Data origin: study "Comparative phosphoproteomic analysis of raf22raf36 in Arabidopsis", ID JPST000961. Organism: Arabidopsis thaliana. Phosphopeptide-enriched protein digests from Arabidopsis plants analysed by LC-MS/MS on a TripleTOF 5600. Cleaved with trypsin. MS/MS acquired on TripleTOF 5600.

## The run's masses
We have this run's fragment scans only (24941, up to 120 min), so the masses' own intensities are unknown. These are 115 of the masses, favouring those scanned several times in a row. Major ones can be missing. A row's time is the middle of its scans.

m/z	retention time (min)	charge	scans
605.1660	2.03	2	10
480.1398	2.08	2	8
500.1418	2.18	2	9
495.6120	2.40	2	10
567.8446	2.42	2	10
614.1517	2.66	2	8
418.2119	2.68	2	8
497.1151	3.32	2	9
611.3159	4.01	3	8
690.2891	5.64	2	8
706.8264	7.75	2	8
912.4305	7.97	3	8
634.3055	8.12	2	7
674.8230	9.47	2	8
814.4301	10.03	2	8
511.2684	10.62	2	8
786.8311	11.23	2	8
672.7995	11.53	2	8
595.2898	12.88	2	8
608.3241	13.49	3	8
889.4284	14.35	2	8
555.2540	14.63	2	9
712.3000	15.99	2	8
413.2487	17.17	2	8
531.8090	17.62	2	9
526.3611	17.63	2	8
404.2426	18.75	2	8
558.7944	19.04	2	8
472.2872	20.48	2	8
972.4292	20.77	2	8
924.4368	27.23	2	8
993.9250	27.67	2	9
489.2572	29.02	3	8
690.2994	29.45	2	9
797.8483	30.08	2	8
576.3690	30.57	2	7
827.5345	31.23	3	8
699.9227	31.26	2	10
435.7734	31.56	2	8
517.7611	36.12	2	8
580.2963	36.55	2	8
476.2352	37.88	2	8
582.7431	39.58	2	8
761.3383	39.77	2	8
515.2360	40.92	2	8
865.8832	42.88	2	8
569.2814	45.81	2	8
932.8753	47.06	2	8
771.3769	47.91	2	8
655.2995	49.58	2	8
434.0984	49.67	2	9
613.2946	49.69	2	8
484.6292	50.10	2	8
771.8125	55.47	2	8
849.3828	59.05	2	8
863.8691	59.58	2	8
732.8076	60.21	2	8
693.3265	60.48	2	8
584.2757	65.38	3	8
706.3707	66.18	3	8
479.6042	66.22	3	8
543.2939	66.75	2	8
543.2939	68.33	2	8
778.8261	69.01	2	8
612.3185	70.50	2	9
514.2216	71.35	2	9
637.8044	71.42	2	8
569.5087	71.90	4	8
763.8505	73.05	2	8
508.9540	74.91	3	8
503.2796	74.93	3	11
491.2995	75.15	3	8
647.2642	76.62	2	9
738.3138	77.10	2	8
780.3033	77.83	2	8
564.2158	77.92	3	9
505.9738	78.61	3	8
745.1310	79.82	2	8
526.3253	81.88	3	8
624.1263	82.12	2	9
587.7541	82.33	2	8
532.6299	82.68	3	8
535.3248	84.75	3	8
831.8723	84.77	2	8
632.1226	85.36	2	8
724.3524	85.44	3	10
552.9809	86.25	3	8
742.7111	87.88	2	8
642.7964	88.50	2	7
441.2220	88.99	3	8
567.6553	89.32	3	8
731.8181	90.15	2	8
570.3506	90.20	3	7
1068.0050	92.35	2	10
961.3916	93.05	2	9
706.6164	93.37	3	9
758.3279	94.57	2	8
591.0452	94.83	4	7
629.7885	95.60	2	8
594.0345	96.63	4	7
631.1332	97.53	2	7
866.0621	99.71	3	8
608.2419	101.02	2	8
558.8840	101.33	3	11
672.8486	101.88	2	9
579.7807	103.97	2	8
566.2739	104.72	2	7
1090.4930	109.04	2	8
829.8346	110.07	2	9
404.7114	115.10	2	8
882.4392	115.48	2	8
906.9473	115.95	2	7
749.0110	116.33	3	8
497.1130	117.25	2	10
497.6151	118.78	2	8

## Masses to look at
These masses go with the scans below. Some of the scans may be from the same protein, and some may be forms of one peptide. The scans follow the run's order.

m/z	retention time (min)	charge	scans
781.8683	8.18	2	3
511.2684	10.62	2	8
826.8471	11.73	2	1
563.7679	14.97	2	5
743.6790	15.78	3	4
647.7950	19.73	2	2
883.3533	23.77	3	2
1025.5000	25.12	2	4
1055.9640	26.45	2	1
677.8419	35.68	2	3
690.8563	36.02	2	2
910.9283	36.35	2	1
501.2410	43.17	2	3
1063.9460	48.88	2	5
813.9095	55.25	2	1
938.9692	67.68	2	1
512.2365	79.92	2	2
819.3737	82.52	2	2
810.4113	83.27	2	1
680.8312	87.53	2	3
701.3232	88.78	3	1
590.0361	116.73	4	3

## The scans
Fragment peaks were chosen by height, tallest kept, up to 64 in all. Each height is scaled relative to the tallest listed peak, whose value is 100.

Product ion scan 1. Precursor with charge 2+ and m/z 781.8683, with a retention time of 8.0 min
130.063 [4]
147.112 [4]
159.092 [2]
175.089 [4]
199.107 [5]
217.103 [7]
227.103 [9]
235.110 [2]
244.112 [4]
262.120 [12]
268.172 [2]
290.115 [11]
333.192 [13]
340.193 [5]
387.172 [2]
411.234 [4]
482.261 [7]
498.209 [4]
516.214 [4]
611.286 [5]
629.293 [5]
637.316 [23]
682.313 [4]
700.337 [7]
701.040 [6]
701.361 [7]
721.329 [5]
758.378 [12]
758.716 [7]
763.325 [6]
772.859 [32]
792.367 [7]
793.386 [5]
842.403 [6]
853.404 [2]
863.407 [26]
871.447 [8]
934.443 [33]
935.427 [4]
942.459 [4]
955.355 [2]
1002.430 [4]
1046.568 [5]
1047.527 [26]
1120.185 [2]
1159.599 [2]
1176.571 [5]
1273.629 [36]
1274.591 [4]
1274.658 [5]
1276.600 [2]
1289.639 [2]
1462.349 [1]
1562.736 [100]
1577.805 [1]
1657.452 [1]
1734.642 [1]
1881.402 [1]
Peaks accounted for: y(1) +K = 147.112, y(2) +W = 333.192, y(5) +C(cam)EV = 721.329, y(6) +A = 792.367, y(7) +A = 863.407, y(8) +A = 934.443, y(9) +L = 1047.527, y(10) +E = 1176.571, y(11) +P = 1273.629, y(11)++ = 637.316, b(2) +W(ox)S = 290.115, b(3) +P = 387.172, b(4) +E = 516.214, b(5) +L = 629.293, b(6) +A = 700.337, b(8) +AA = 842.403, b(9) +C(cam) = 1002.430, b(5)-H2O = 611.286, b(6)-H2O = 682.313, a(1) = 175.089, a(2) = 262.120, precursor-H2O++ = 772.859, precursor = 1562.736, internal PE-CO = 199.107, internal PE = 227.103, internal PELAA = 482.261, Imm-W = 159.092
Top candidate: W(ox)SPELAAAC(cam)EVWK
Conf.: 0.70
From: Ribulose bisphosphate carboxylase large chain (rbcL, O03042), if the peptide is right

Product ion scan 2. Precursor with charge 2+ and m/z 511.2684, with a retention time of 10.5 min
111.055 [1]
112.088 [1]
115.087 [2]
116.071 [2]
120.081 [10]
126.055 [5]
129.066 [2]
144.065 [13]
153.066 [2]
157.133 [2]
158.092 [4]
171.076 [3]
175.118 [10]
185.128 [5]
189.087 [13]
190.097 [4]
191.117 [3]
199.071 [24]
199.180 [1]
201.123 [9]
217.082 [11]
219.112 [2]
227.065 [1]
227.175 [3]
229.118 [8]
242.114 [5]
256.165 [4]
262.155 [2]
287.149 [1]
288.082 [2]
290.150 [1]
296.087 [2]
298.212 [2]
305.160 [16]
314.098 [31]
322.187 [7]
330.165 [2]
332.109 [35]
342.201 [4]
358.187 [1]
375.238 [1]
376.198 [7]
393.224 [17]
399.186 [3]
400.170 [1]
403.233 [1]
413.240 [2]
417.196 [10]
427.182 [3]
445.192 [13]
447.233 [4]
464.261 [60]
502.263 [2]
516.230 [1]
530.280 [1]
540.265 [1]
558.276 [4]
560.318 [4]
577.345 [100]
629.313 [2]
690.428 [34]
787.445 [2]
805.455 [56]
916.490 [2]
Peaks accounted for: y(1) +R = 175.118, y(2) +F = 322.187, y(3) +A = 393.224, y(4) +A = 464.261, y(5) +L = 577.345, y(6) +I = 690.428, y(7) +D = 805.455, y(7)++ = 403.233, b(2) +DT = 217.082, b(3) +D = 332.109, b(4) +I = 445.192, b(5) +L = 558.276, b(6) +A = 629.313, y(1)-NH3 = 158.092, y(2)-NH3 = 305.160, y(3)-NH3 = 376.198, y(4)-NH3 = 447.233, y(5)-NH3 = 560.318, y(7)-H2O = 787.445, b(2)-H2O = 199.071, b(3)-H2O = 314.098, b(4)-H2O = 427.182, b(5)-H2O = 540.265, a(2) = 189.087, a(4) = 417.196, a(5) = 530.280, precursor-H2O++ = 502.263, internal LA-CO = 157.133, internal LA = 185.128, internal AF-CO = 191.117, internal IL-CO = 199.180, internal DI-CO = 201.123, internal AF = 219.112, internal IL = 227.175, internal DI = 229.118, internal LAA = 256.165, internal AAF = 290.150, internal ILA = 298.212, internal TDI = 330.165, internal DIL = 342.201, internal DILA = 413.240, Imm-R-NH3 = 112.088, Imm-F = 120.081
Top candidate: DTDILAAFR
Conf.: 0.99
From: Ribulose bisphosphate carboxylase large chain (rbcL, O03042)

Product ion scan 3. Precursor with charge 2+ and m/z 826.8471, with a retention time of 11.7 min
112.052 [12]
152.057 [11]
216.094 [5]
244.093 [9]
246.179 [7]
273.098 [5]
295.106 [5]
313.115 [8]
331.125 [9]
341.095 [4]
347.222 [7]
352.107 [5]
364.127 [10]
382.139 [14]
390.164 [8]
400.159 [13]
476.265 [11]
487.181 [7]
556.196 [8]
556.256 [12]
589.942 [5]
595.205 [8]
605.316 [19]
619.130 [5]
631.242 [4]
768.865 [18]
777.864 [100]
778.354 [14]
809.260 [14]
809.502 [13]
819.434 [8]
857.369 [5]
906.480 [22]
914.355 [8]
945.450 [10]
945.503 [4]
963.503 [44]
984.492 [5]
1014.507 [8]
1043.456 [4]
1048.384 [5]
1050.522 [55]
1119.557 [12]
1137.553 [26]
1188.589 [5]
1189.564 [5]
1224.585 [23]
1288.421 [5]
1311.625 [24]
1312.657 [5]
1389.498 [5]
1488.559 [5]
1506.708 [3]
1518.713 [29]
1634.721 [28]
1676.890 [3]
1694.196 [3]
Peaks accounted for: y(2) +VK = 246.179, y(3) +T = 347.222, y(4) +E = 476.265, y(5) +E = 605.316, y(7) +TL = 819.434, y(8) +S = 906.480, y(9) +G = 963.503, y(10) +S = 1050.522, y(11) +S = 1137.553, y(12) +S = 1224.585, y(13) +S = 1311.625, b(11) = 1048.384, y(9)-H2O = 945.503, y(11)-H2O = 1119.557, b(3)-H3PO4 = 244.093, b(4)-H3PO4 = 331.125, b(13)-H2O = 1288.421, b(14)-H2O = 1389.498, b(15)-H2O = 1488.559, precursor-H3PO4++ = 777.864
Top candidate: S(ph)SSSSSSGSTLEETVK
Conf.: 0.45
Alternatives: SS(ph)SSSSSGSTLEETVK, probability 0.35; SSS(ph)SSSSGSTLEETVK, probability 0.20
From: Monothiol glutaredoxin-S12, chloroplastic (GRXS12, Q8LBS4)

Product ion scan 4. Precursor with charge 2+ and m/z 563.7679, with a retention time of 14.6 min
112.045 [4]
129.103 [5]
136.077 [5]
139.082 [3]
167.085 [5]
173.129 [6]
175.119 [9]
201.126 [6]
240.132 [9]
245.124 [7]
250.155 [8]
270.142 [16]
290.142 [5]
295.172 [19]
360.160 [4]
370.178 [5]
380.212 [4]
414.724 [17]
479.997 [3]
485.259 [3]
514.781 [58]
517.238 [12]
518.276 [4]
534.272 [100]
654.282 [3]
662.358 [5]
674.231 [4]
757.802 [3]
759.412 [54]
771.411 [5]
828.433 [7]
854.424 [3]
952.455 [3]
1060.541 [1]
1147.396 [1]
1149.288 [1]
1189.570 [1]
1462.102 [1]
Peaks accounted for: y(1) +R = 175.119, y(2) +D = 290.142, y(4) +PF = 534.272, y(5) +K = 662.358, y(6) +P = 759.412, y(6)++ = 380.212, b(2) +SL = 201.126, y(4)-NH3 = 517.238, y(7)-H3PO4 = 828.433, y(7)-H3PO4++ = 414.724, b(3)-H3PO4 = 270.142, b(8)-H3PO4 = 854.424, a(2) = 173.129, precursor-H3PO4++ = 514.781
Top candidate: SLS(ph)PKPFDR
Conf.: 0.99
From: Protein IQ-DOMAIN 14 (IQD14, Q8LPG9)

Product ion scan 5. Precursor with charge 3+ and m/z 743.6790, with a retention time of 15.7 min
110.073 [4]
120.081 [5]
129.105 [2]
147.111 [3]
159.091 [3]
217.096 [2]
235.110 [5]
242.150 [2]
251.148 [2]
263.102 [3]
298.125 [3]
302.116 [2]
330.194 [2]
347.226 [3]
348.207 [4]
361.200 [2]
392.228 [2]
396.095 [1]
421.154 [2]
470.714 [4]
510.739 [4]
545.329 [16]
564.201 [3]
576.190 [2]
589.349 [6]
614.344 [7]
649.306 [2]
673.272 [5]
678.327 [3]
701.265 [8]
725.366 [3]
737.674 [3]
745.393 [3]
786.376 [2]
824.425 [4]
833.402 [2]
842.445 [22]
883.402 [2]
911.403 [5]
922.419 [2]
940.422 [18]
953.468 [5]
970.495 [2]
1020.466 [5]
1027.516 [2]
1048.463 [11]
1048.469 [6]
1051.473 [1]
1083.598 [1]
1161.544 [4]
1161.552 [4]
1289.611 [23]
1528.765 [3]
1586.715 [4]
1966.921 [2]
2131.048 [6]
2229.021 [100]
Peaks accounted for: y(1) +K = 147.111, y(3) +TV = 347.226, y(5) +PT = 545.329, y(8) +PMS(ph) = 940.422, y(8)++ = 470.714, y(13) = 1528.765, y(14)++ +H = 833.402, y(16) +WD = 1966.921, b(2) +FD = 263.102, b(4) +WD = 564.201, b(5) +H = 701.265, b(7) +PL = 911.403, b(8) +H = 1048.463, b(9) +L = 1161.544, b(10) +Q = 1289.611, y(6)-H3PO4 = 614.344, y(7)-H3PO4 = 745.393, y(8)-H3PO4 = 842.445, y(8)-H2O = 922.419, y(9)-H3PO4 = 970.495, y(10)-H3PO4 = 1083.598, b(13)-H3PO4 = 1586.715, a(2) = 235.110, a(5) = 673.272, a(7) = 883.402, a(8) = 1020.466, precursor-H2O+++ = 737.674, precursor = 2229.021, internal LQ = 242.150, internal LH = 251.148, internal PMS(ph) = 396.095, internal PLHLQ = 589.349, Imm-H = 110.073, Imm-F = 120.081, Imm-W = 159.091
Top candidate: FDWDHPLHLQPMS(ph)PTTVK
Conf.: 0.99
From: UDP-glucose 6-dehydrogenase 2 (UGD2, Q9LIA8) (or a close relative)

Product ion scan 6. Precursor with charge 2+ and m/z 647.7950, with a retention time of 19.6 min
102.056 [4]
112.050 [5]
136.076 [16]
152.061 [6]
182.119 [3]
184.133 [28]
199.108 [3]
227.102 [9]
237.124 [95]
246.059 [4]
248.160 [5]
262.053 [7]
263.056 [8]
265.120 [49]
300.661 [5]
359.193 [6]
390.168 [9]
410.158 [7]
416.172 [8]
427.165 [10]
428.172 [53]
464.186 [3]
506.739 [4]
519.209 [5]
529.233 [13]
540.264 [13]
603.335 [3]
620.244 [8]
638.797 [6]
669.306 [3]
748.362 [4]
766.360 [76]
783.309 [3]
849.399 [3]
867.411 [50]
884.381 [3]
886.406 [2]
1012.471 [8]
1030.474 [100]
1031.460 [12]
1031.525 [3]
Peaks accounted for: y(2) +TK = 248.160, y(4) +YE = 540.264, y(5) +E = 669.306, y(6) +P = 766.360, y(7) +T = 867.411, y(8) +Y = 1030.474, b(2) +TY = 265.120, b(4) +YT = 529.233, y(3)-H2O = 359.193, y(6)-H2O = 748.362, y(7)-H2O = 849.399, y(8)-H2O = 1012.471, y(8)-H2O++ = 506.739, a(2) = 237.124, precursor-H2O++ = 638.797, internal TP = 199.108, internal PE = 227.102, internal PEY = 390.168, internal PEYE = 519.209, Imm-E = 102.056, Imm-Y = 136.076
Top candidate: TYYTPEYETK
Conf.: 0.99
From: Ribulose bisphosphate carboxylase large chain (rbcL, O03042)

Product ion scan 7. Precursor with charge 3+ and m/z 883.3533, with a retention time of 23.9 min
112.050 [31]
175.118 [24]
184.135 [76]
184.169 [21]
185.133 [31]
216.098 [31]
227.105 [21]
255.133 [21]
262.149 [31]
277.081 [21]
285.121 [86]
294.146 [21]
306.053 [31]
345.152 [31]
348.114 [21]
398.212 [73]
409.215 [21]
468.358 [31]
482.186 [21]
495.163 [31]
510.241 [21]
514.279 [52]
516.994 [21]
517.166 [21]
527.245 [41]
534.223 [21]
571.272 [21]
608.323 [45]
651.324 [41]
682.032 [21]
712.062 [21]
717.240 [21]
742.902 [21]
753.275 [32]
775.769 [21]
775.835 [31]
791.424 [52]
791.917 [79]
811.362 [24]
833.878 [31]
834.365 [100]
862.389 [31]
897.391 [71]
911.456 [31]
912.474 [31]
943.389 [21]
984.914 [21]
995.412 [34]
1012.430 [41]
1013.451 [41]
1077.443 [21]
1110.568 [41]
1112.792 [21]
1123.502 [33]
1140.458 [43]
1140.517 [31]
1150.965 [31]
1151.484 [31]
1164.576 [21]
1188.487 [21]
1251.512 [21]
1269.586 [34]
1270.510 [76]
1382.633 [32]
Peaks accounted for: y(1) +R = 175.118, y(5) = 514.279, y(6) +H = 651.324, y(8) +PY = 911.456, y(19)++ = 1077.443, y(20)++ +M(ox) = 1150.965, b(2) +M(ox)E = 277.081, b(4) +AM(ox) = 495.163, y(11)-H3PO4 = 1164.576, y(17)-H2O++ = 943.389, b(22)-H3PO4++ = 1188.487
Top candidate: M(ox)EAM(ox)SYEPETNAPSS(ph)PYHPAGNR
Conf.: 0.45
Alternatives: M(ox)EAM(ox)SYEPETNAPS(ph)SPYHPAGNR, probability 0.30; M(ox)EAM(ox)SY(ph)EPETNAPSSPYHPAGNR, probability 0.10
From: Phospholipase-like protein (PEARLI 4) family protein (At4g38550, A0A1P8B5D8)

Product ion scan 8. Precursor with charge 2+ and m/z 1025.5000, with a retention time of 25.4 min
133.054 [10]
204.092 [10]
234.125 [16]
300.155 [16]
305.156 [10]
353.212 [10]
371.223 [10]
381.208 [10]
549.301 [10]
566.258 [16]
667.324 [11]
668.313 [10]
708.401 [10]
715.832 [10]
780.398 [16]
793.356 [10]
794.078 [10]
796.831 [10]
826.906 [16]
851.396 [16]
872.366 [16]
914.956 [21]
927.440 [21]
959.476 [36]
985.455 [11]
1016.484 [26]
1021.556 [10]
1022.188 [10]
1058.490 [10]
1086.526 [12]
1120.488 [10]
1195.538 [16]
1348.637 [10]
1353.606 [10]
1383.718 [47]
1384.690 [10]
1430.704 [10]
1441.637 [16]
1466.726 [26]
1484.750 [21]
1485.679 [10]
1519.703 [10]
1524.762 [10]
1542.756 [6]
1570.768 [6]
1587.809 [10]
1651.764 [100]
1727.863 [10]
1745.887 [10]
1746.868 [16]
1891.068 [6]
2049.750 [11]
Peaks accounted for: y(6) = 566.258, y(8) +LT = 780.398, y(10) +DY = 1058.490, y(11) +H = 1195.538, y(13) +VM(ox) = 1441.637, y(15) +PI = 1651.764, b(3) +ELG = 300.155, b(12) = 1383.718, b(13) +T = 1484.750, b(16) +GGF = 1745.887, b(18)++ +TA = 959.476, b(4)-H2O = 381.208, b(13)-H2O = 1466.726, b(16)-H2O = 1727.863, b(17)-H2O++ = 914.956, precursor-H2O++ = 1016.484
Top candidate: ELGVPIVM(ox)HDYLTGGFTAN
Conf.: 0.99
From: Ribulose bisphosphate carboxylase large chain (rbcL, O03042)

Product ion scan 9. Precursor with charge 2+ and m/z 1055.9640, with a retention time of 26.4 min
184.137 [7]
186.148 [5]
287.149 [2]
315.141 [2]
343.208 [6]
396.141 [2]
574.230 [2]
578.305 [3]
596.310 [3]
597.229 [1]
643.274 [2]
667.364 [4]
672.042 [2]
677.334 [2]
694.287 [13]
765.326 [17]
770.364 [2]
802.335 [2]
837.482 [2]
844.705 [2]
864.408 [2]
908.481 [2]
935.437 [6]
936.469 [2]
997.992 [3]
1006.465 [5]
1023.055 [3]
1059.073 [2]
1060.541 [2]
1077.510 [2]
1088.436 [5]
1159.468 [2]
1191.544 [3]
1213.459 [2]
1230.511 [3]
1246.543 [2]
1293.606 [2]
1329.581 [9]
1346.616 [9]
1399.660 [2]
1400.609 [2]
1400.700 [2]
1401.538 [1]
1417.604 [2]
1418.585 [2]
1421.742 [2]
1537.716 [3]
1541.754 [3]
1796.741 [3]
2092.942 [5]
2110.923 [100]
Peaks accounted for: y(3) +PAR = 343.208, y(5) +SS(ph) = 597.229, y(6) +P = 694.287, y(7) +A = 765.326, y(8) +V = 864.408, y(9) +A = 935.437, y(10) +A = 1006.465, y(11) +A = 1077.510, y(12) +N = 1191.544, y(16) = 1537.716, b(2) +QW = 315.141, b(5) +SGD = 574.230, b(14) = 1346.616, y(6)-H3PO4 = 596.310, y(7)-H3PO4 = 667.364, y(10)-H3PO4 = 908.481, b(11)-NH3 = 1088.436, b(12)-NH3 = 1159.468, b(13)-NH3 = 1230.511, b(14)-NH3 = 1329.581, b(15)-NH3 = 1400.609, a(2) = 287.149, precursor = 2110.923
Top candidate: QWSGDSGTTNAAAVAPSS(ph)PAR
Conf.: 0.85
Alternatives: QWSGDSGTTNAAAVAPS(ph)SPAR, probability 0.15
From: Uncharacterized protein T31B5_80 (T31B5_80, Q9LYV0)

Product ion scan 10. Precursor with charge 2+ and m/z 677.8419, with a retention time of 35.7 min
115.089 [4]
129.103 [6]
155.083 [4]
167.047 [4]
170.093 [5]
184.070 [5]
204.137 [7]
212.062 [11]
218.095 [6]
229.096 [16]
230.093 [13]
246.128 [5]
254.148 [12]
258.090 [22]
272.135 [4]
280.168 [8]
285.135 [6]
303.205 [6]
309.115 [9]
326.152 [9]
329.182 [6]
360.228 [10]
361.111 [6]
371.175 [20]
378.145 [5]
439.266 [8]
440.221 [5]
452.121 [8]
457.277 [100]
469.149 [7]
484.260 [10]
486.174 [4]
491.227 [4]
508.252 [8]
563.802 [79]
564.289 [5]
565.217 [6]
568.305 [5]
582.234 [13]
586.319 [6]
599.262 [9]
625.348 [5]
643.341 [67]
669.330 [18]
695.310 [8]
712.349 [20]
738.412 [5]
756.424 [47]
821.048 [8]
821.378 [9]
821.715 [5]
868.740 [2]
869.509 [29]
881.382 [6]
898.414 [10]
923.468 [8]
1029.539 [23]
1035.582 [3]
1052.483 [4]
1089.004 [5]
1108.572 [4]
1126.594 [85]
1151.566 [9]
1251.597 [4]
Peaks accounted for: y(2) +GK = 204.137, y(3) +V = 303.205, y(4) +G = 360.228, y(5) +P = 457.277, y(6) +E = 586.319, y(7) +G = 643.341, y(8) +I = 756.424, y(9) +L = 869.509, y(10) +C(cam) = 1029.539, y(11) +P = 1126.594, y(11)++ = 563.802, b(2) +NN = 229.096, b(3) +P = 326.152, b(4) +C(cam) = 486.174, b(5) +L = 599.262, b(6) +I = 712.349, b(8) +GE = 898.414, b(10) +PG = 1052.483, b(11) +V = 1151.566, y(1)-H2O = 129.103, y(6)-H2O = 568.305, y(8)-H2O = 738.412, y(11)-H2O = 1108.572, b(3)-NH3 = 309.115, b(4)-NH3 = 469.149, b(5)-NH3 = 582.234, b(6)-NH3 = 695.310, b(8)-NH3 = 881.382, precursor-NH3++ = 669.330, internal PG = 155.083, internal PC(cam) = 258.090, internal PC(cam)L = 371.175, internal PC(cam)LI = 484.260
Top candidate: NNPC(cam)LIGEPGVGK
Conf.: 0.99
From: Chaperone protein ClpC1, chloroplastic (CLPC1, Q9FI56) (or a close relative)

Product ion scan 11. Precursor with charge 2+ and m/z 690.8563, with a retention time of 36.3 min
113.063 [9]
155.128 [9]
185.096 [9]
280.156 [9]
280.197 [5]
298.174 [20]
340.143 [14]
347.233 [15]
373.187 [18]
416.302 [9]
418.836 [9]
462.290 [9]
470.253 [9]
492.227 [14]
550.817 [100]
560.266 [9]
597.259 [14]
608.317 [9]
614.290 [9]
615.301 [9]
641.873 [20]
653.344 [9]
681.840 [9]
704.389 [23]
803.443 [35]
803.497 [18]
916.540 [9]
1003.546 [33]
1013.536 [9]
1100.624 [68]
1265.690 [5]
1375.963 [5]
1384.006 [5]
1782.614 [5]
Peaks accounted for: y(3) +SLK = 347.233, y(6) +ELD = 704.389, y(7) +V = 803.443, y(8) +I = 916.540, y(10) +PS = 1100.624, y(10)++ = 550.817, precursor-H3PO4++ = 641.873, precursor-H2O++ = 681.840
Top candidate: S(ph)IPSIVELDSLK
Conf.: 0.90
From: UTP--glucose-1-phosphate uridylyltransferase 2 (UGP2, Q9M9P3) (or a close relative)

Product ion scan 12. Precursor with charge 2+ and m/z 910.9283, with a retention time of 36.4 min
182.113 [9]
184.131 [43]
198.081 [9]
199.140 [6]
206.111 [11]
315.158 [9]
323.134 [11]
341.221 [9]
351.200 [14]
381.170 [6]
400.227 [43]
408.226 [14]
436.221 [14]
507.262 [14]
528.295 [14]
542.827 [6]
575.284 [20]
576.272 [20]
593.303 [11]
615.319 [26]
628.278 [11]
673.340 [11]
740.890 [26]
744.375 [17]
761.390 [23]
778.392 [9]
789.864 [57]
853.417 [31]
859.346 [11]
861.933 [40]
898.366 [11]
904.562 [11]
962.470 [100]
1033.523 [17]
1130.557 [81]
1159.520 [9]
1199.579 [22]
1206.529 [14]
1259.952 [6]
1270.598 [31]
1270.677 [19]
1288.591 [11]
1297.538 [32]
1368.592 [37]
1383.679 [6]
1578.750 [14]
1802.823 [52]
Peaks accounted for: y(3) +PQR = 400.227, y(4) +Q = 528.295, y(5) +S = 615.319, y(6) +Y = 778.392, y(8) +PS = 962.470, y(9) +A = 1033.523, y(10) +P = 1130.557, y(11) +S(ph) = 1297.538, y(12) +A = 1368.592, y(14) +PL = 1578.750, y(14)++ = 789.864, b(11) = 1206.529, y(11)-H3PO4 = 1199.579, y(12)-H3PO4 = 1270.598, y(13)-H3PO4 = 1383.679, y(14)-H3PO4++ = 740.890, b(3)-NH3 = 323.134, b(4)-NH3 = 436.221, b(5)-NH3 = 507.262, b(6)-H3PO4 = 593.303, b(8)-H3PO4 = 761.390, precursor-H3PO4++ = 861.933
Top candidate: QNPLAS(ph)PAPSYSQPQR
Conf.: 0.90
From: Protein IQ-DOMAIN 14 (IQD14, Q8LPG9)

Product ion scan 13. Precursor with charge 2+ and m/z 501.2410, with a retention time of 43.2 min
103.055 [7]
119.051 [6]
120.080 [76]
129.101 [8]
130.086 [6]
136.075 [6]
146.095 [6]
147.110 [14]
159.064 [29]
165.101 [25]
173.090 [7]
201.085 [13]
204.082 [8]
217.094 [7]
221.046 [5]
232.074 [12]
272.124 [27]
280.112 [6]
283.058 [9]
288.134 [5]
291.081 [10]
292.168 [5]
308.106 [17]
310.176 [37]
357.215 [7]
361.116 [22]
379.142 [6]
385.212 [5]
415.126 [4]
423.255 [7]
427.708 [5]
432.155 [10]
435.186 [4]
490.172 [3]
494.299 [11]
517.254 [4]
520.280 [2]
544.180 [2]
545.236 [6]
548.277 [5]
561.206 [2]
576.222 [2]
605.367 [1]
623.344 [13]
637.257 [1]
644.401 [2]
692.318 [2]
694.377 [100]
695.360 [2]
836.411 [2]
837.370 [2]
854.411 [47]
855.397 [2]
Peaks accounted for: y(1) +K = 147.110, y(2) +Y = 310.176, y(3) +I = 423.255, y(4) +A = 494.299, y(5) +E = 623.344, y(6) +A = 694.377, y(7) +C(cam) = 854.411, y(7)++ = 427.708, b(2) +FC(cam) = 308.106, b(3) +A = 379.142, b(6) +EAI = 692.318, y(1)-H2O = 129.101, y(1)-NH3 = 130.086, y(2)-H2O = 292.168, y(7)-H2O = 836.411, b(4)-H2O = 490.172, b(5)-H2O = 561.206, b(7)-H2O = 837.370, a(2) = 280.112, internal AE = 201.085, internal C(cam)A-CO = 204.082, internal C(cam)A = 232.074, internal AEA = 272.124, internal C(cam)AE = 361.116, internal C(cam)AEA = 432.155, Imm-F = 120.080, Imm-Y = 136.075
Top candidate: FC(cam)AEAIYK
Conf.: 0.99
From: Ribulose bisphosphate carboxylase large chain (rbcL, O03042)

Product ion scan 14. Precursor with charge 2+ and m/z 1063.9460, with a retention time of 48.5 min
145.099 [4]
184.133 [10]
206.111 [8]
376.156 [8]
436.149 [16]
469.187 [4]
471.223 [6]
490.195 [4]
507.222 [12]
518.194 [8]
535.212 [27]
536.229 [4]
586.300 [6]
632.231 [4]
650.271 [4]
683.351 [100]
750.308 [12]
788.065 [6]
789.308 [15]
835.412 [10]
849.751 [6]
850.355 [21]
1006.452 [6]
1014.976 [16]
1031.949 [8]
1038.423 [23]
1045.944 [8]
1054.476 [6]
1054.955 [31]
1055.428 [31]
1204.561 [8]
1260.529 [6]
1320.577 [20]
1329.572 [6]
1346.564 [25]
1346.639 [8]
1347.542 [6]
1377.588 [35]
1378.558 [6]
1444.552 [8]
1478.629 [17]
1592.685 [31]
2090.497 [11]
Peaks accounted for: y(5) = 586.300, y(6) +P = 683.351, y(7) +S(ph) = 850.355, y(9) +ST = 1038.423, y(13) = 1320.577, y(14) +G = 1377.588, y(15) +T = 1478.629, y(16) +N = 1592.685, b(4) = 436.149, b(5) +V = 535.212, b(7) +NT = 750.308, b(15) = 1444.552, b(5)-CH4SO = 471.223, b(5)-NH3 = 518.194, b(6)-NH3 = 632.231, b(8)-H2O = 789.308, b(14)-NH3 = 1260.529, b(15)-H3PO4 = 1346.564, a(5) = 507.222, precursor-H3PO4++ = 1014.976, precursor-CH4SO++ = 1031.949, precursor-H2O++ = 1054.955, precursor-NH3++ = 1055.428
Top candidate: SSM(ox)NVNTGGGPASTS(ph)PPYGIH
Conf.: 0.85
From: Protein indeterminate-domain 5, chloroplastic (IDD5, Q9ZUL3)

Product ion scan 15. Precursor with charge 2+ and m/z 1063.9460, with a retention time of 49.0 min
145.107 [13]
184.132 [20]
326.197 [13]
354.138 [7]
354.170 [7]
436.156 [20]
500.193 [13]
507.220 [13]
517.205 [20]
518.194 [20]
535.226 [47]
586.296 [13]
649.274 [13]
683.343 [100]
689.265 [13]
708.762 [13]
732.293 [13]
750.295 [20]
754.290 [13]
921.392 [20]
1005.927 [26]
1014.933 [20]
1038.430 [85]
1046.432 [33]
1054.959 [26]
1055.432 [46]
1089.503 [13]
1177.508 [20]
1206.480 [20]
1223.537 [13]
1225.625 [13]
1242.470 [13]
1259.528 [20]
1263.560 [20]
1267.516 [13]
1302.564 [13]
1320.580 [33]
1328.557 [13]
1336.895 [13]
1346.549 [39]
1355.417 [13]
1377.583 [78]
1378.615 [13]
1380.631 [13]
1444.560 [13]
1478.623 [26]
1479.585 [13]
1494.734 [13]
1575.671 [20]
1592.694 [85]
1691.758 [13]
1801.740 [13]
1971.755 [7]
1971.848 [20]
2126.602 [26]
Same precursor as scan 14. A modification may sit on another residue here, which would move the fragments between the two sites. The peaks in common include scan 14's b(4), b(5), y(9), y(13), y(14) and y(16).
Peaks accounted for: y(9) = 1038.430, y(12) +GPA = 1263.560, y(13) +G = 1320.580, y(14) +G = 1377.583, y(16) +NT = 1592.694, y(17) +V = 1691.758, b(4) = 436.156, b(5) +V = 535.226, b(6) +N = 649.274, b(10) = 921.392, b(18) = 1801.740, b(20) +GI = 1971.848, y(13)-H2O = 1302.564, y(16)-NH3 = 1575.671, b(5)-H2O = 517.205, b(5)-NH3 = 518.194, b(14)-H2O = 1259.528, precursor-H2O++ = 1054.959, precursor-NH3++ = 1055.432
Top candidate: SSM(ox)NVNTGGGPASTSPPY(ph)GIH
Conf.: 0.55
Alternatives: SSM(ox)NVNTGGGPASTS(ph)PPYGIH, probability 0.30
From: Protein indeterminate-domain 5, chloroplastic (IDD5, Q9ZUL3)

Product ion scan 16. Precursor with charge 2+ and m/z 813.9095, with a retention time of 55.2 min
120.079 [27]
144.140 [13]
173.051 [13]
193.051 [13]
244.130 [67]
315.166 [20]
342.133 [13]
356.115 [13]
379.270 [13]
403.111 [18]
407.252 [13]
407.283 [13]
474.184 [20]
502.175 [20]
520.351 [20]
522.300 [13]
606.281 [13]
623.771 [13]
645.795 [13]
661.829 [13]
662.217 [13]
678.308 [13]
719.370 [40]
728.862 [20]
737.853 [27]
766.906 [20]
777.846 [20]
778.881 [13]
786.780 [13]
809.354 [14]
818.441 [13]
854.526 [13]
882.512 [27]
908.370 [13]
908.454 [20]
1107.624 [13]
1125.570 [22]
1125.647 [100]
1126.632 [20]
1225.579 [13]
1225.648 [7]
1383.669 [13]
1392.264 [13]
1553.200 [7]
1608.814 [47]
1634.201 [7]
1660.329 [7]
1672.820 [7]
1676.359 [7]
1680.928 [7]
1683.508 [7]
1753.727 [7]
Peaks accounted for: y(2) +PQ = 244.130, y(3) +A = 315.166, y(6) +GFS = 606.281, y(7) +I = 719.370, y(8) +V = 818.441, y(11) +PPL = 1125.647, b(4) = 403.111, b(5) +V = 502.175, b(8) +PPL = 809.354, b(9) +V = 908.454, b(14) = 1383.669, y(11)-H2O = 1107.624, a(5) = 474.184, internal PPLVI = 520.351, Imm-F = 120.079
Top candidate: DGDDVPPLVIGFSAPQ
Conf.: 0.65
From: D-glycerate 3-kinase, chloroplastic (GLYK, Q944I4), if the peptide is right

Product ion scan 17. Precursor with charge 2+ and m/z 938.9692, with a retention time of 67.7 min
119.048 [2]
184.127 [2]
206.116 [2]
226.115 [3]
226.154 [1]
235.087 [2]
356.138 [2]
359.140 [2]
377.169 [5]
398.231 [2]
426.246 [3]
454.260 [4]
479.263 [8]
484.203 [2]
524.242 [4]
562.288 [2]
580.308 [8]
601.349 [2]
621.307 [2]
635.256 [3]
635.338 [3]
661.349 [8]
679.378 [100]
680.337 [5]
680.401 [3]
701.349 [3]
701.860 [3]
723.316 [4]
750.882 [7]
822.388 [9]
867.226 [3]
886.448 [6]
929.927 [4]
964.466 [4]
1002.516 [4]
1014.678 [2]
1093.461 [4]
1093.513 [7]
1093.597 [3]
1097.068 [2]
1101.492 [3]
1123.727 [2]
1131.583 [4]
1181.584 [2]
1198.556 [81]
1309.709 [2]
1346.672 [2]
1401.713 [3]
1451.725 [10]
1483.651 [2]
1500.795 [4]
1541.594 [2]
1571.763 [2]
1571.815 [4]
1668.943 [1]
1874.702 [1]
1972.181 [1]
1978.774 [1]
Peaks accounted for: y(4) = 377.169, y(12) = 1101.492, y(13) +P = 1198.556, y(16) +PGV = 1451.725, b(6) = 580.308, b(7) +V = 679.378, b(10) +PPE = 1002.516, b(11) +E = 1131.583, b(15) = 1401.713, b(16) +V = 1500.795, b(17) +A = 1571.815, b(6)-H2O = 562.288, internal PQPGV = 479.263, internal PEEAG = 484.203, internal PPEEA = 524.242
Top candidate: VTPQPGVPPEEAGAAVAAES
Conf.: 0.90
From: Ribulose bisphosphate carboxylase large chain (rbcL, O03042)

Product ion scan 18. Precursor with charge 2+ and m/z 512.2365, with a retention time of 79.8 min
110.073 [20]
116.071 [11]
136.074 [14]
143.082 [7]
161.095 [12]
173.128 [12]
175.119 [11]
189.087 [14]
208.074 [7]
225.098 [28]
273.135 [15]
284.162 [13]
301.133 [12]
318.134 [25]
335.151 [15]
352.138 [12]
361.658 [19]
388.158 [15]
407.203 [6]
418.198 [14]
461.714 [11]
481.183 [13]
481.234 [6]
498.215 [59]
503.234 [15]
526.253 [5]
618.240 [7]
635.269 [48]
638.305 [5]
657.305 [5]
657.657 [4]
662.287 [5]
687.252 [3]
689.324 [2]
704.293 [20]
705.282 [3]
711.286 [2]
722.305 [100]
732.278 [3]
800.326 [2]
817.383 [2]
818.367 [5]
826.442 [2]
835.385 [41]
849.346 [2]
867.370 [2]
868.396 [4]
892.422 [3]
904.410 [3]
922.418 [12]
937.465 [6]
Peaks accounted for: y(1) +R = 175.119, y(2) +C(cam) = 335.151, y(3) +Y = 498.215, y(4) +H = 635.269, y(4)++ = 318.134, y(5) +S = 722.305, y(5)++ = 361.658, y(6) +L = 835.385, y(6)++ = 418.198, y(7) +S = 922.418, y(7)++ = 461.714, b(2) +TS = 189.087, b(5) +LSH = 526.253, b(6) +Y = 689.324, b(7) +C(cam) = 849.346, y(3)-NH3 = 481.183, y(4)-NH3 = 618.240, y(5)-H2O = 704.293, y(5)-NH3 = 705.282, y(6)-H2O = 817.383, y(6)-NH3 = 818.367, y(7)-H2O = 904.410, b(3)-H2O = 284.162, a(2) = 161.095, precursor-H2O++ = 503.234, internal SH = 225.098, internal SHY = 388.158, Imm-H = 110.073, Imm-Y = 136.074
Top candidate: TSLSHYC(cam)R
Conf.: 0.99
From: Ribulose bisphosphate carboxylase large chain (rbcL, O03042)

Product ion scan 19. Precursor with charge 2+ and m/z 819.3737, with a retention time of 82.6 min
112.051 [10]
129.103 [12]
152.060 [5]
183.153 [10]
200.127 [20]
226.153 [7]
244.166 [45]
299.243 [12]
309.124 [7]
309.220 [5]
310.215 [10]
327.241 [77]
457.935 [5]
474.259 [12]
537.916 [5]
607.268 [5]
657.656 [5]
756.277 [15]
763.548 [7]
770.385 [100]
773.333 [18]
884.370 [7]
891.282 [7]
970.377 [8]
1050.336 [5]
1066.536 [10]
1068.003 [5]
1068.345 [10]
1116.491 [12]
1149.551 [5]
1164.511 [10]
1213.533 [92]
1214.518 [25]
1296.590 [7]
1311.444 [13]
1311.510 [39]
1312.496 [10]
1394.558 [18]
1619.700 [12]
Peaks accounted for: y(2) +PK = 244.166, y(4) +TE = 474.259, y(6) +S(ph)D = 756.277, y(11) = 1311.510, b(3) +KVV = 327.241, b(10) = 1164.511, b(12) +TE = 1394.558, y(1)-H2O = 129.103, y(2)-H2O = 226.153, y(7)-H3PO4 = 773.333, y(10)-H3PO4 = 1116.491, y(11)-H3PO4 = 1213.533, y(11)-H3PO4++ = 607.268, b(3)-NH3 = 310.215, b(10)-H3PO4 = 1066.536, b(12)-H3PO4 = 1296.590, a(3) = 299.243, precursor-H3PO4++ = 770.385
Top candidate: KVVPTNQDS(ph)DTEPK
Conf.: 0.85
From: Neurofilament protein-like protein (At3g05900, F4J9K9)

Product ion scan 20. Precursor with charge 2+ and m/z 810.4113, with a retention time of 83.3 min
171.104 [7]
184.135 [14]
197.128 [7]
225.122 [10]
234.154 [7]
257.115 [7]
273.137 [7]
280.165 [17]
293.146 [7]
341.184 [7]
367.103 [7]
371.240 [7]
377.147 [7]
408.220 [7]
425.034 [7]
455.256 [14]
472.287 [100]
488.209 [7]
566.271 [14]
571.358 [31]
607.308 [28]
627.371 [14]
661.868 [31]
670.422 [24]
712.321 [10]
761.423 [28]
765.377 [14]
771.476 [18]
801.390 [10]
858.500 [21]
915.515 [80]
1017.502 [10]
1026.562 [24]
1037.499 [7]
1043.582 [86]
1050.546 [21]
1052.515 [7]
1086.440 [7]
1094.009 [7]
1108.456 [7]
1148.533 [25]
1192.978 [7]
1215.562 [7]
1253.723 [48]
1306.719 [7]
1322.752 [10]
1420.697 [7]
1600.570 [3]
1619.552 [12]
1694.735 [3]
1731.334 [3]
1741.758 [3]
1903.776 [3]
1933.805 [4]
Peaks accounted for: y(4) = 472.287, y(5) +V = 571.358, y(6) +V = 670.422, y(7) +T = 771.476, y(8) +S = 858.500, y(9) +G = 915.515, y(10) +Q = 1043.582, y(12) +PL = 1253.723, y(12)++ = 627.371, y(13) +S(ph) = 1420.697, b(3) +AQS(ph) = 367.103, b(11) = 1148.533, y(4)-NH3 = 455.256, y(10)-NH3 = 1026.562, y(13)-H3PO4 = 1322.752, y(13)-H3PO4++ = 661.868, b(6)-H3PO4 = 607.308, b(11)-H3PO4 = 1050.546, precursor-H3PO4++ = 761.423, internal VP = 197.128
Top candidate: AQS(ph)PLQGSTVVPSLR
Conf.: 0.99
From: Uncharacterized protein (At3g52240, A0A384KC45)

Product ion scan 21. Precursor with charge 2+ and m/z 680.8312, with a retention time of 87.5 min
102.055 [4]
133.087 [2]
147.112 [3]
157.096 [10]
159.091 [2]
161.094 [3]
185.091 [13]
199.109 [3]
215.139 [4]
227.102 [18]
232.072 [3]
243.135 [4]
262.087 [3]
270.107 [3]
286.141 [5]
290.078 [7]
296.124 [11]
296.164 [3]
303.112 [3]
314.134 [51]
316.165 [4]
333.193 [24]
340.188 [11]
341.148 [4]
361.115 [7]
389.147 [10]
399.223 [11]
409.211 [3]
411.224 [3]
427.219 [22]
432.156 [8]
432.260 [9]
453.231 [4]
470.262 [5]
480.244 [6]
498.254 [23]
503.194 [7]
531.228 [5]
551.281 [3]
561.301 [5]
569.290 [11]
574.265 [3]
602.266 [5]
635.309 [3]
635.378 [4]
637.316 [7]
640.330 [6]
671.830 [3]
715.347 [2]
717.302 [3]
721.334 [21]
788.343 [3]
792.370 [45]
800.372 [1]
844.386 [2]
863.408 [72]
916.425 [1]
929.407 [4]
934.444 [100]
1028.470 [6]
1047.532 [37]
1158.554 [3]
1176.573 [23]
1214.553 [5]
Peaks accounted for: y(1) +K = 147.112, y(2) +W = 333.193, y(3) +V = 432.260, y(4) +E = 561.301, y(5) +C(cam) = 721.334, y(6) +A = 792.370, y(7) +A = 863.408, y(8) +A = 934.444, y(9) +L = 1047.532, y(10) +E = 1176.573, y(11)++ +P = 637.316, b(2) +SP = 185.091, b(3) +E = 314.134, b(4) +L = 427.219, b(5) +A = 498.254, b(6) +A = 569.290, b(7) +A = 640.330, b(9) +C(cam)E = 929.407, b(10) +V = 1028.470, b(11) +W = 1214.553, y(2)-NH3 = 316.165, y(8)-H2O = 916.425, y(10)-H2O = 1158.554, b(3)-H2O = 296.124, b(4)-H2O = 409.211, b(5)-H2O = 480.244, b(6)-H2O = 551.281, a(2) = 157.096, a(3) = 286.141, a(4) = 399.223, a(5) = 470.262, precursor-H2O++ = 671.830, internal PE-CO = 199.109, internal EL-CO = 215.139, internal PE = 227.102, internal EL = 243.135, internal C(cam)E-CO = 262.087, internal C(cam)E = 290.078, internal AAC(cam) = 303.112, internal PEL = 340.188, internal AC(cam)E = 361.115, internal C(cam)EV = 389.147, internal PELA = 411.224, internal AAC(cam)E = 432.156, Imm-E = 102.055, Imm-W = 159.091
Top candidate: SPELAAAC(cam)EVWK
Conf.: 0.99
From: Ribulose bisphosphate carboxylase large chain (rbcL, O03042)

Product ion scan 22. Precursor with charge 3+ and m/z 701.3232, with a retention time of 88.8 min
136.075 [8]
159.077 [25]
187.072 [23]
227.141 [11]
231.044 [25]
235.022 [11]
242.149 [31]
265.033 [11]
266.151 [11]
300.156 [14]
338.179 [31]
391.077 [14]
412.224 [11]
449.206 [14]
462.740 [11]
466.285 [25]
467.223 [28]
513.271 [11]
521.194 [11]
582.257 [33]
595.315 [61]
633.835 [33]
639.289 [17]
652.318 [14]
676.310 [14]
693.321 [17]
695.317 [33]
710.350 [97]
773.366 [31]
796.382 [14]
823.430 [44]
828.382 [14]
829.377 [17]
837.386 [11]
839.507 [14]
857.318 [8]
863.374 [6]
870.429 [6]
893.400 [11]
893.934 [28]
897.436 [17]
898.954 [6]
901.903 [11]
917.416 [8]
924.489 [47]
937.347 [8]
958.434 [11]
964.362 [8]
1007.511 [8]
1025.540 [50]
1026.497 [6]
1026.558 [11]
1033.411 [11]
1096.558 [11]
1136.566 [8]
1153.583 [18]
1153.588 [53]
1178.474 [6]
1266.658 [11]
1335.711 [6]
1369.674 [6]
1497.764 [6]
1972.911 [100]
Peaks accounted for: y(3) +YRK = 466.285, y(4) +E = 595.315, y(5) +D = 710.350, y(6) +L = 823.430, y(6)++ = 412.224, y(7) +T = 924.489, y(7)++ = 462.740, y(8) +T = 1025.540, y(8)++ = 513.271, y(9) +A = 1096.558, y(10) +G = 1153.583, y(11) +I = 1266.658, y(11)++ = 633.835, y(13)++ +QC(gsh) = 901.903, y(14)++ +L = 958.434, b(2) +GE = 187.072, b(3) +L = 300.156, b(9) = 1178.474, y(5)-NH3 = 693.321, y(8)-H2O = 1007.511, y(10)-NH3 = 1136.566, y(12)-NH3++ = 829.377, y(13)-NH3++ = 893.400, a(2) = 159.077, precursor-H2O+++ = 695.317, internal LQ = 242.149, Imm-Y = 136.075
Top candidate: GELQC(gsh)IGATTLDEYRK
Conf.: 0.60
Alternatives: GELQC(gsh)IGATTIDEYRK, probability 0.15
From: Chaperone protein ClpC1, chloroplastic (CLPC1, Q9FI56) (or a close relative), if the peptide is right

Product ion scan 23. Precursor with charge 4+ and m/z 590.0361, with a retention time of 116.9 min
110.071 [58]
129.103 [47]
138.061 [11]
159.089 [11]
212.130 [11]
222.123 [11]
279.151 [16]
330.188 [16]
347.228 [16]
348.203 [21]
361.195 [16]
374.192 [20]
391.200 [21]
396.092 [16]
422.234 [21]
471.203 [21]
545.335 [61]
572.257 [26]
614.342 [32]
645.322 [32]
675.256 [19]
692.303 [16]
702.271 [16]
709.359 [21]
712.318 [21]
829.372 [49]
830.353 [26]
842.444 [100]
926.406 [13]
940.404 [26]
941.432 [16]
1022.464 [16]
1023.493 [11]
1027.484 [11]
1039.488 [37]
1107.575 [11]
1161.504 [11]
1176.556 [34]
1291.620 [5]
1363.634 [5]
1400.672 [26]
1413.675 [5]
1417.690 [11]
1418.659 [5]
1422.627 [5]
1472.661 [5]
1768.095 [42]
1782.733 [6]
Against scan 5, the neutral mass is about 128.10 Da heavier. Recurring here: scan 5's y(3), y(5) and y(8). Moved by the same mass: that scan's b(2) to 391.200 (b(3) here), b(4) to 692.303 (b(5) here), b(5) to 829.372 (b(6) here), b(7) to 1039.488 (b(8) here), b(8) to 1176.556 (b(9) here).
Peaks accounted for: y(3) +TVK = 347.228, y(5) +PT = 545.335, y(6) +S(ph) = 712.318, y(8) +PM = 940.404, b(3) +KFD = 391.200, b(5) +WD = 692.303, b(6) +H = 829.372, b(7) +P = 926.406, b(8) +L = 1039.488, b(9) +H = 1176.556, b(10)++ +L = 645.322, b(11) +Q = 1417.690, b(11)++ = 709.359, y(1)-H2O = 129.103, y(6)-H3PO4 = 614.342, y(8)-H3PO4 = 842.444, y(12)-H2O = 1413.675, b(8)-NH3 = 1022.464, b(11)-NH3 = 1400.672, internal HPL = 348.203, Imm-H = 110.071, Imm-W = 159.089
Top candidate: KFDWDHPLHLQPMS(ph)PTTVK
Conf.: 0.99
From: UDP-glucose 6-dehydrogenase 2 (UGD2, Q9LIA8) (or a close relative)

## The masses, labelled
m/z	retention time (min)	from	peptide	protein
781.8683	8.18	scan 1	W(ox)SPELAAAC(cam)EVWK (uncertain)	rbcL, if the peptide is right
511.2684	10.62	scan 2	DTDILAAFR	rbcL
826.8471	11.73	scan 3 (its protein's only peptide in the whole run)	S(ph)SSSSSSGSTLEETVK (site uncertain)	GRXS12 (rests on one peptide)
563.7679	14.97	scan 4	SLS(ph)PKPFDR	IQD14
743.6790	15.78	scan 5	FDWDHPLHLQPMS(ph)PTTVK	UGD2 (or a close relative)
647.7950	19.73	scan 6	TYYTPEYETK	rbcL
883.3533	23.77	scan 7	M(ox)EAM(ox)SYEPETNAPSS(ph)PYHPAGNR (site uncertain)	Phospholipase-like protein (PEARLI 4) family protein (A0A1P8B5D8)
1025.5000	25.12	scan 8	ELGVPIVM(ox)HDYLTGGFTAN	rbcL
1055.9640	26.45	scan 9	QWSGDSGTTNAAAVAPSS(ph)PAR (site uncertain)	Uncharacterized protein T31B5_80 (Q9LYV0)
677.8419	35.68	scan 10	NNPC(cam)LIGEPGVGK	CLPC1 (or a close relative)
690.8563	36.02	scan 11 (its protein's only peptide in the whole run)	S(ph)IPSIVELDSLK	UGP2 (or a close relative) (rests on one peptide)
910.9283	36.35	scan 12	QNPLAS(ph)PAPSYSQPQR	IQD14
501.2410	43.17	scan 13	FC(cam)AEAIYK	rbcL
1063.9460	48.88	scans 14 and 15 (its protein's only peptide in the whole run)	SSM(ox)NVNTGGGPASTS(ph)PPYGIH	IDD5 (rests on one peptide)
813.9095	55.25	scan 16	DGDDVPPLVIGFSAPQ (uncertain)	GLYK, if the peptide is right
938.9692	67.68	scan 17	VTPQPGVPPEEAGAAVAAES	rbcL
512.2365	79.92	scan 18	TSLSHYC(cam)R	rbcL
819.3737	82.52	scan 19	KVVPTNQDS(ph)DTEPK	Neurofilament protein-like protein (F4J9K9)
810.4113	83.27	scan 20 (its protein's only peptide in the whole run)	AQS(ph)PLQGSTVVPSLR	Uncharacterized protein (A0A384KC45) (rests on one peptide)
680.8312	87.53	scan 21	SPELAAAC(cam)EVWK	rbcL
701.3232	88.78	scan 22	GELQC(gsh)IGATTLDEYRK (uncertain)	CLPC1 (or a close relative), if the peptide is right
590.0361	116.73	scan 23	KFDWDHPLHLQPMS(ph)PTTVK	UGD2 (or a close relative)

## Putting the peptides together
- Scans 2, 6, 8, 13, 17, 18 and 21: 7 peptides of Ribulose bisphosphate carboxylase large chain (rbcL, O03042). These scans cover residues 23-61, 220-227, 259-285 and 452-463 of its 479 residues. Scan 1 may belong here too.
- Scans 4 and 12: 2 peptides of Protein IQ-DOMAIN 14 (IQD14, Q8LPG9). These scans cover residues 155-163 and 471-486 of its 668 residues.
- Scans 5 and 23: 2 peptides of UDP-glucose 6-dehydrogenase 2 (UGD2, Q9LIA8). These scans cover residues 380-398 of its 480 residues. Each could also come from a close relative.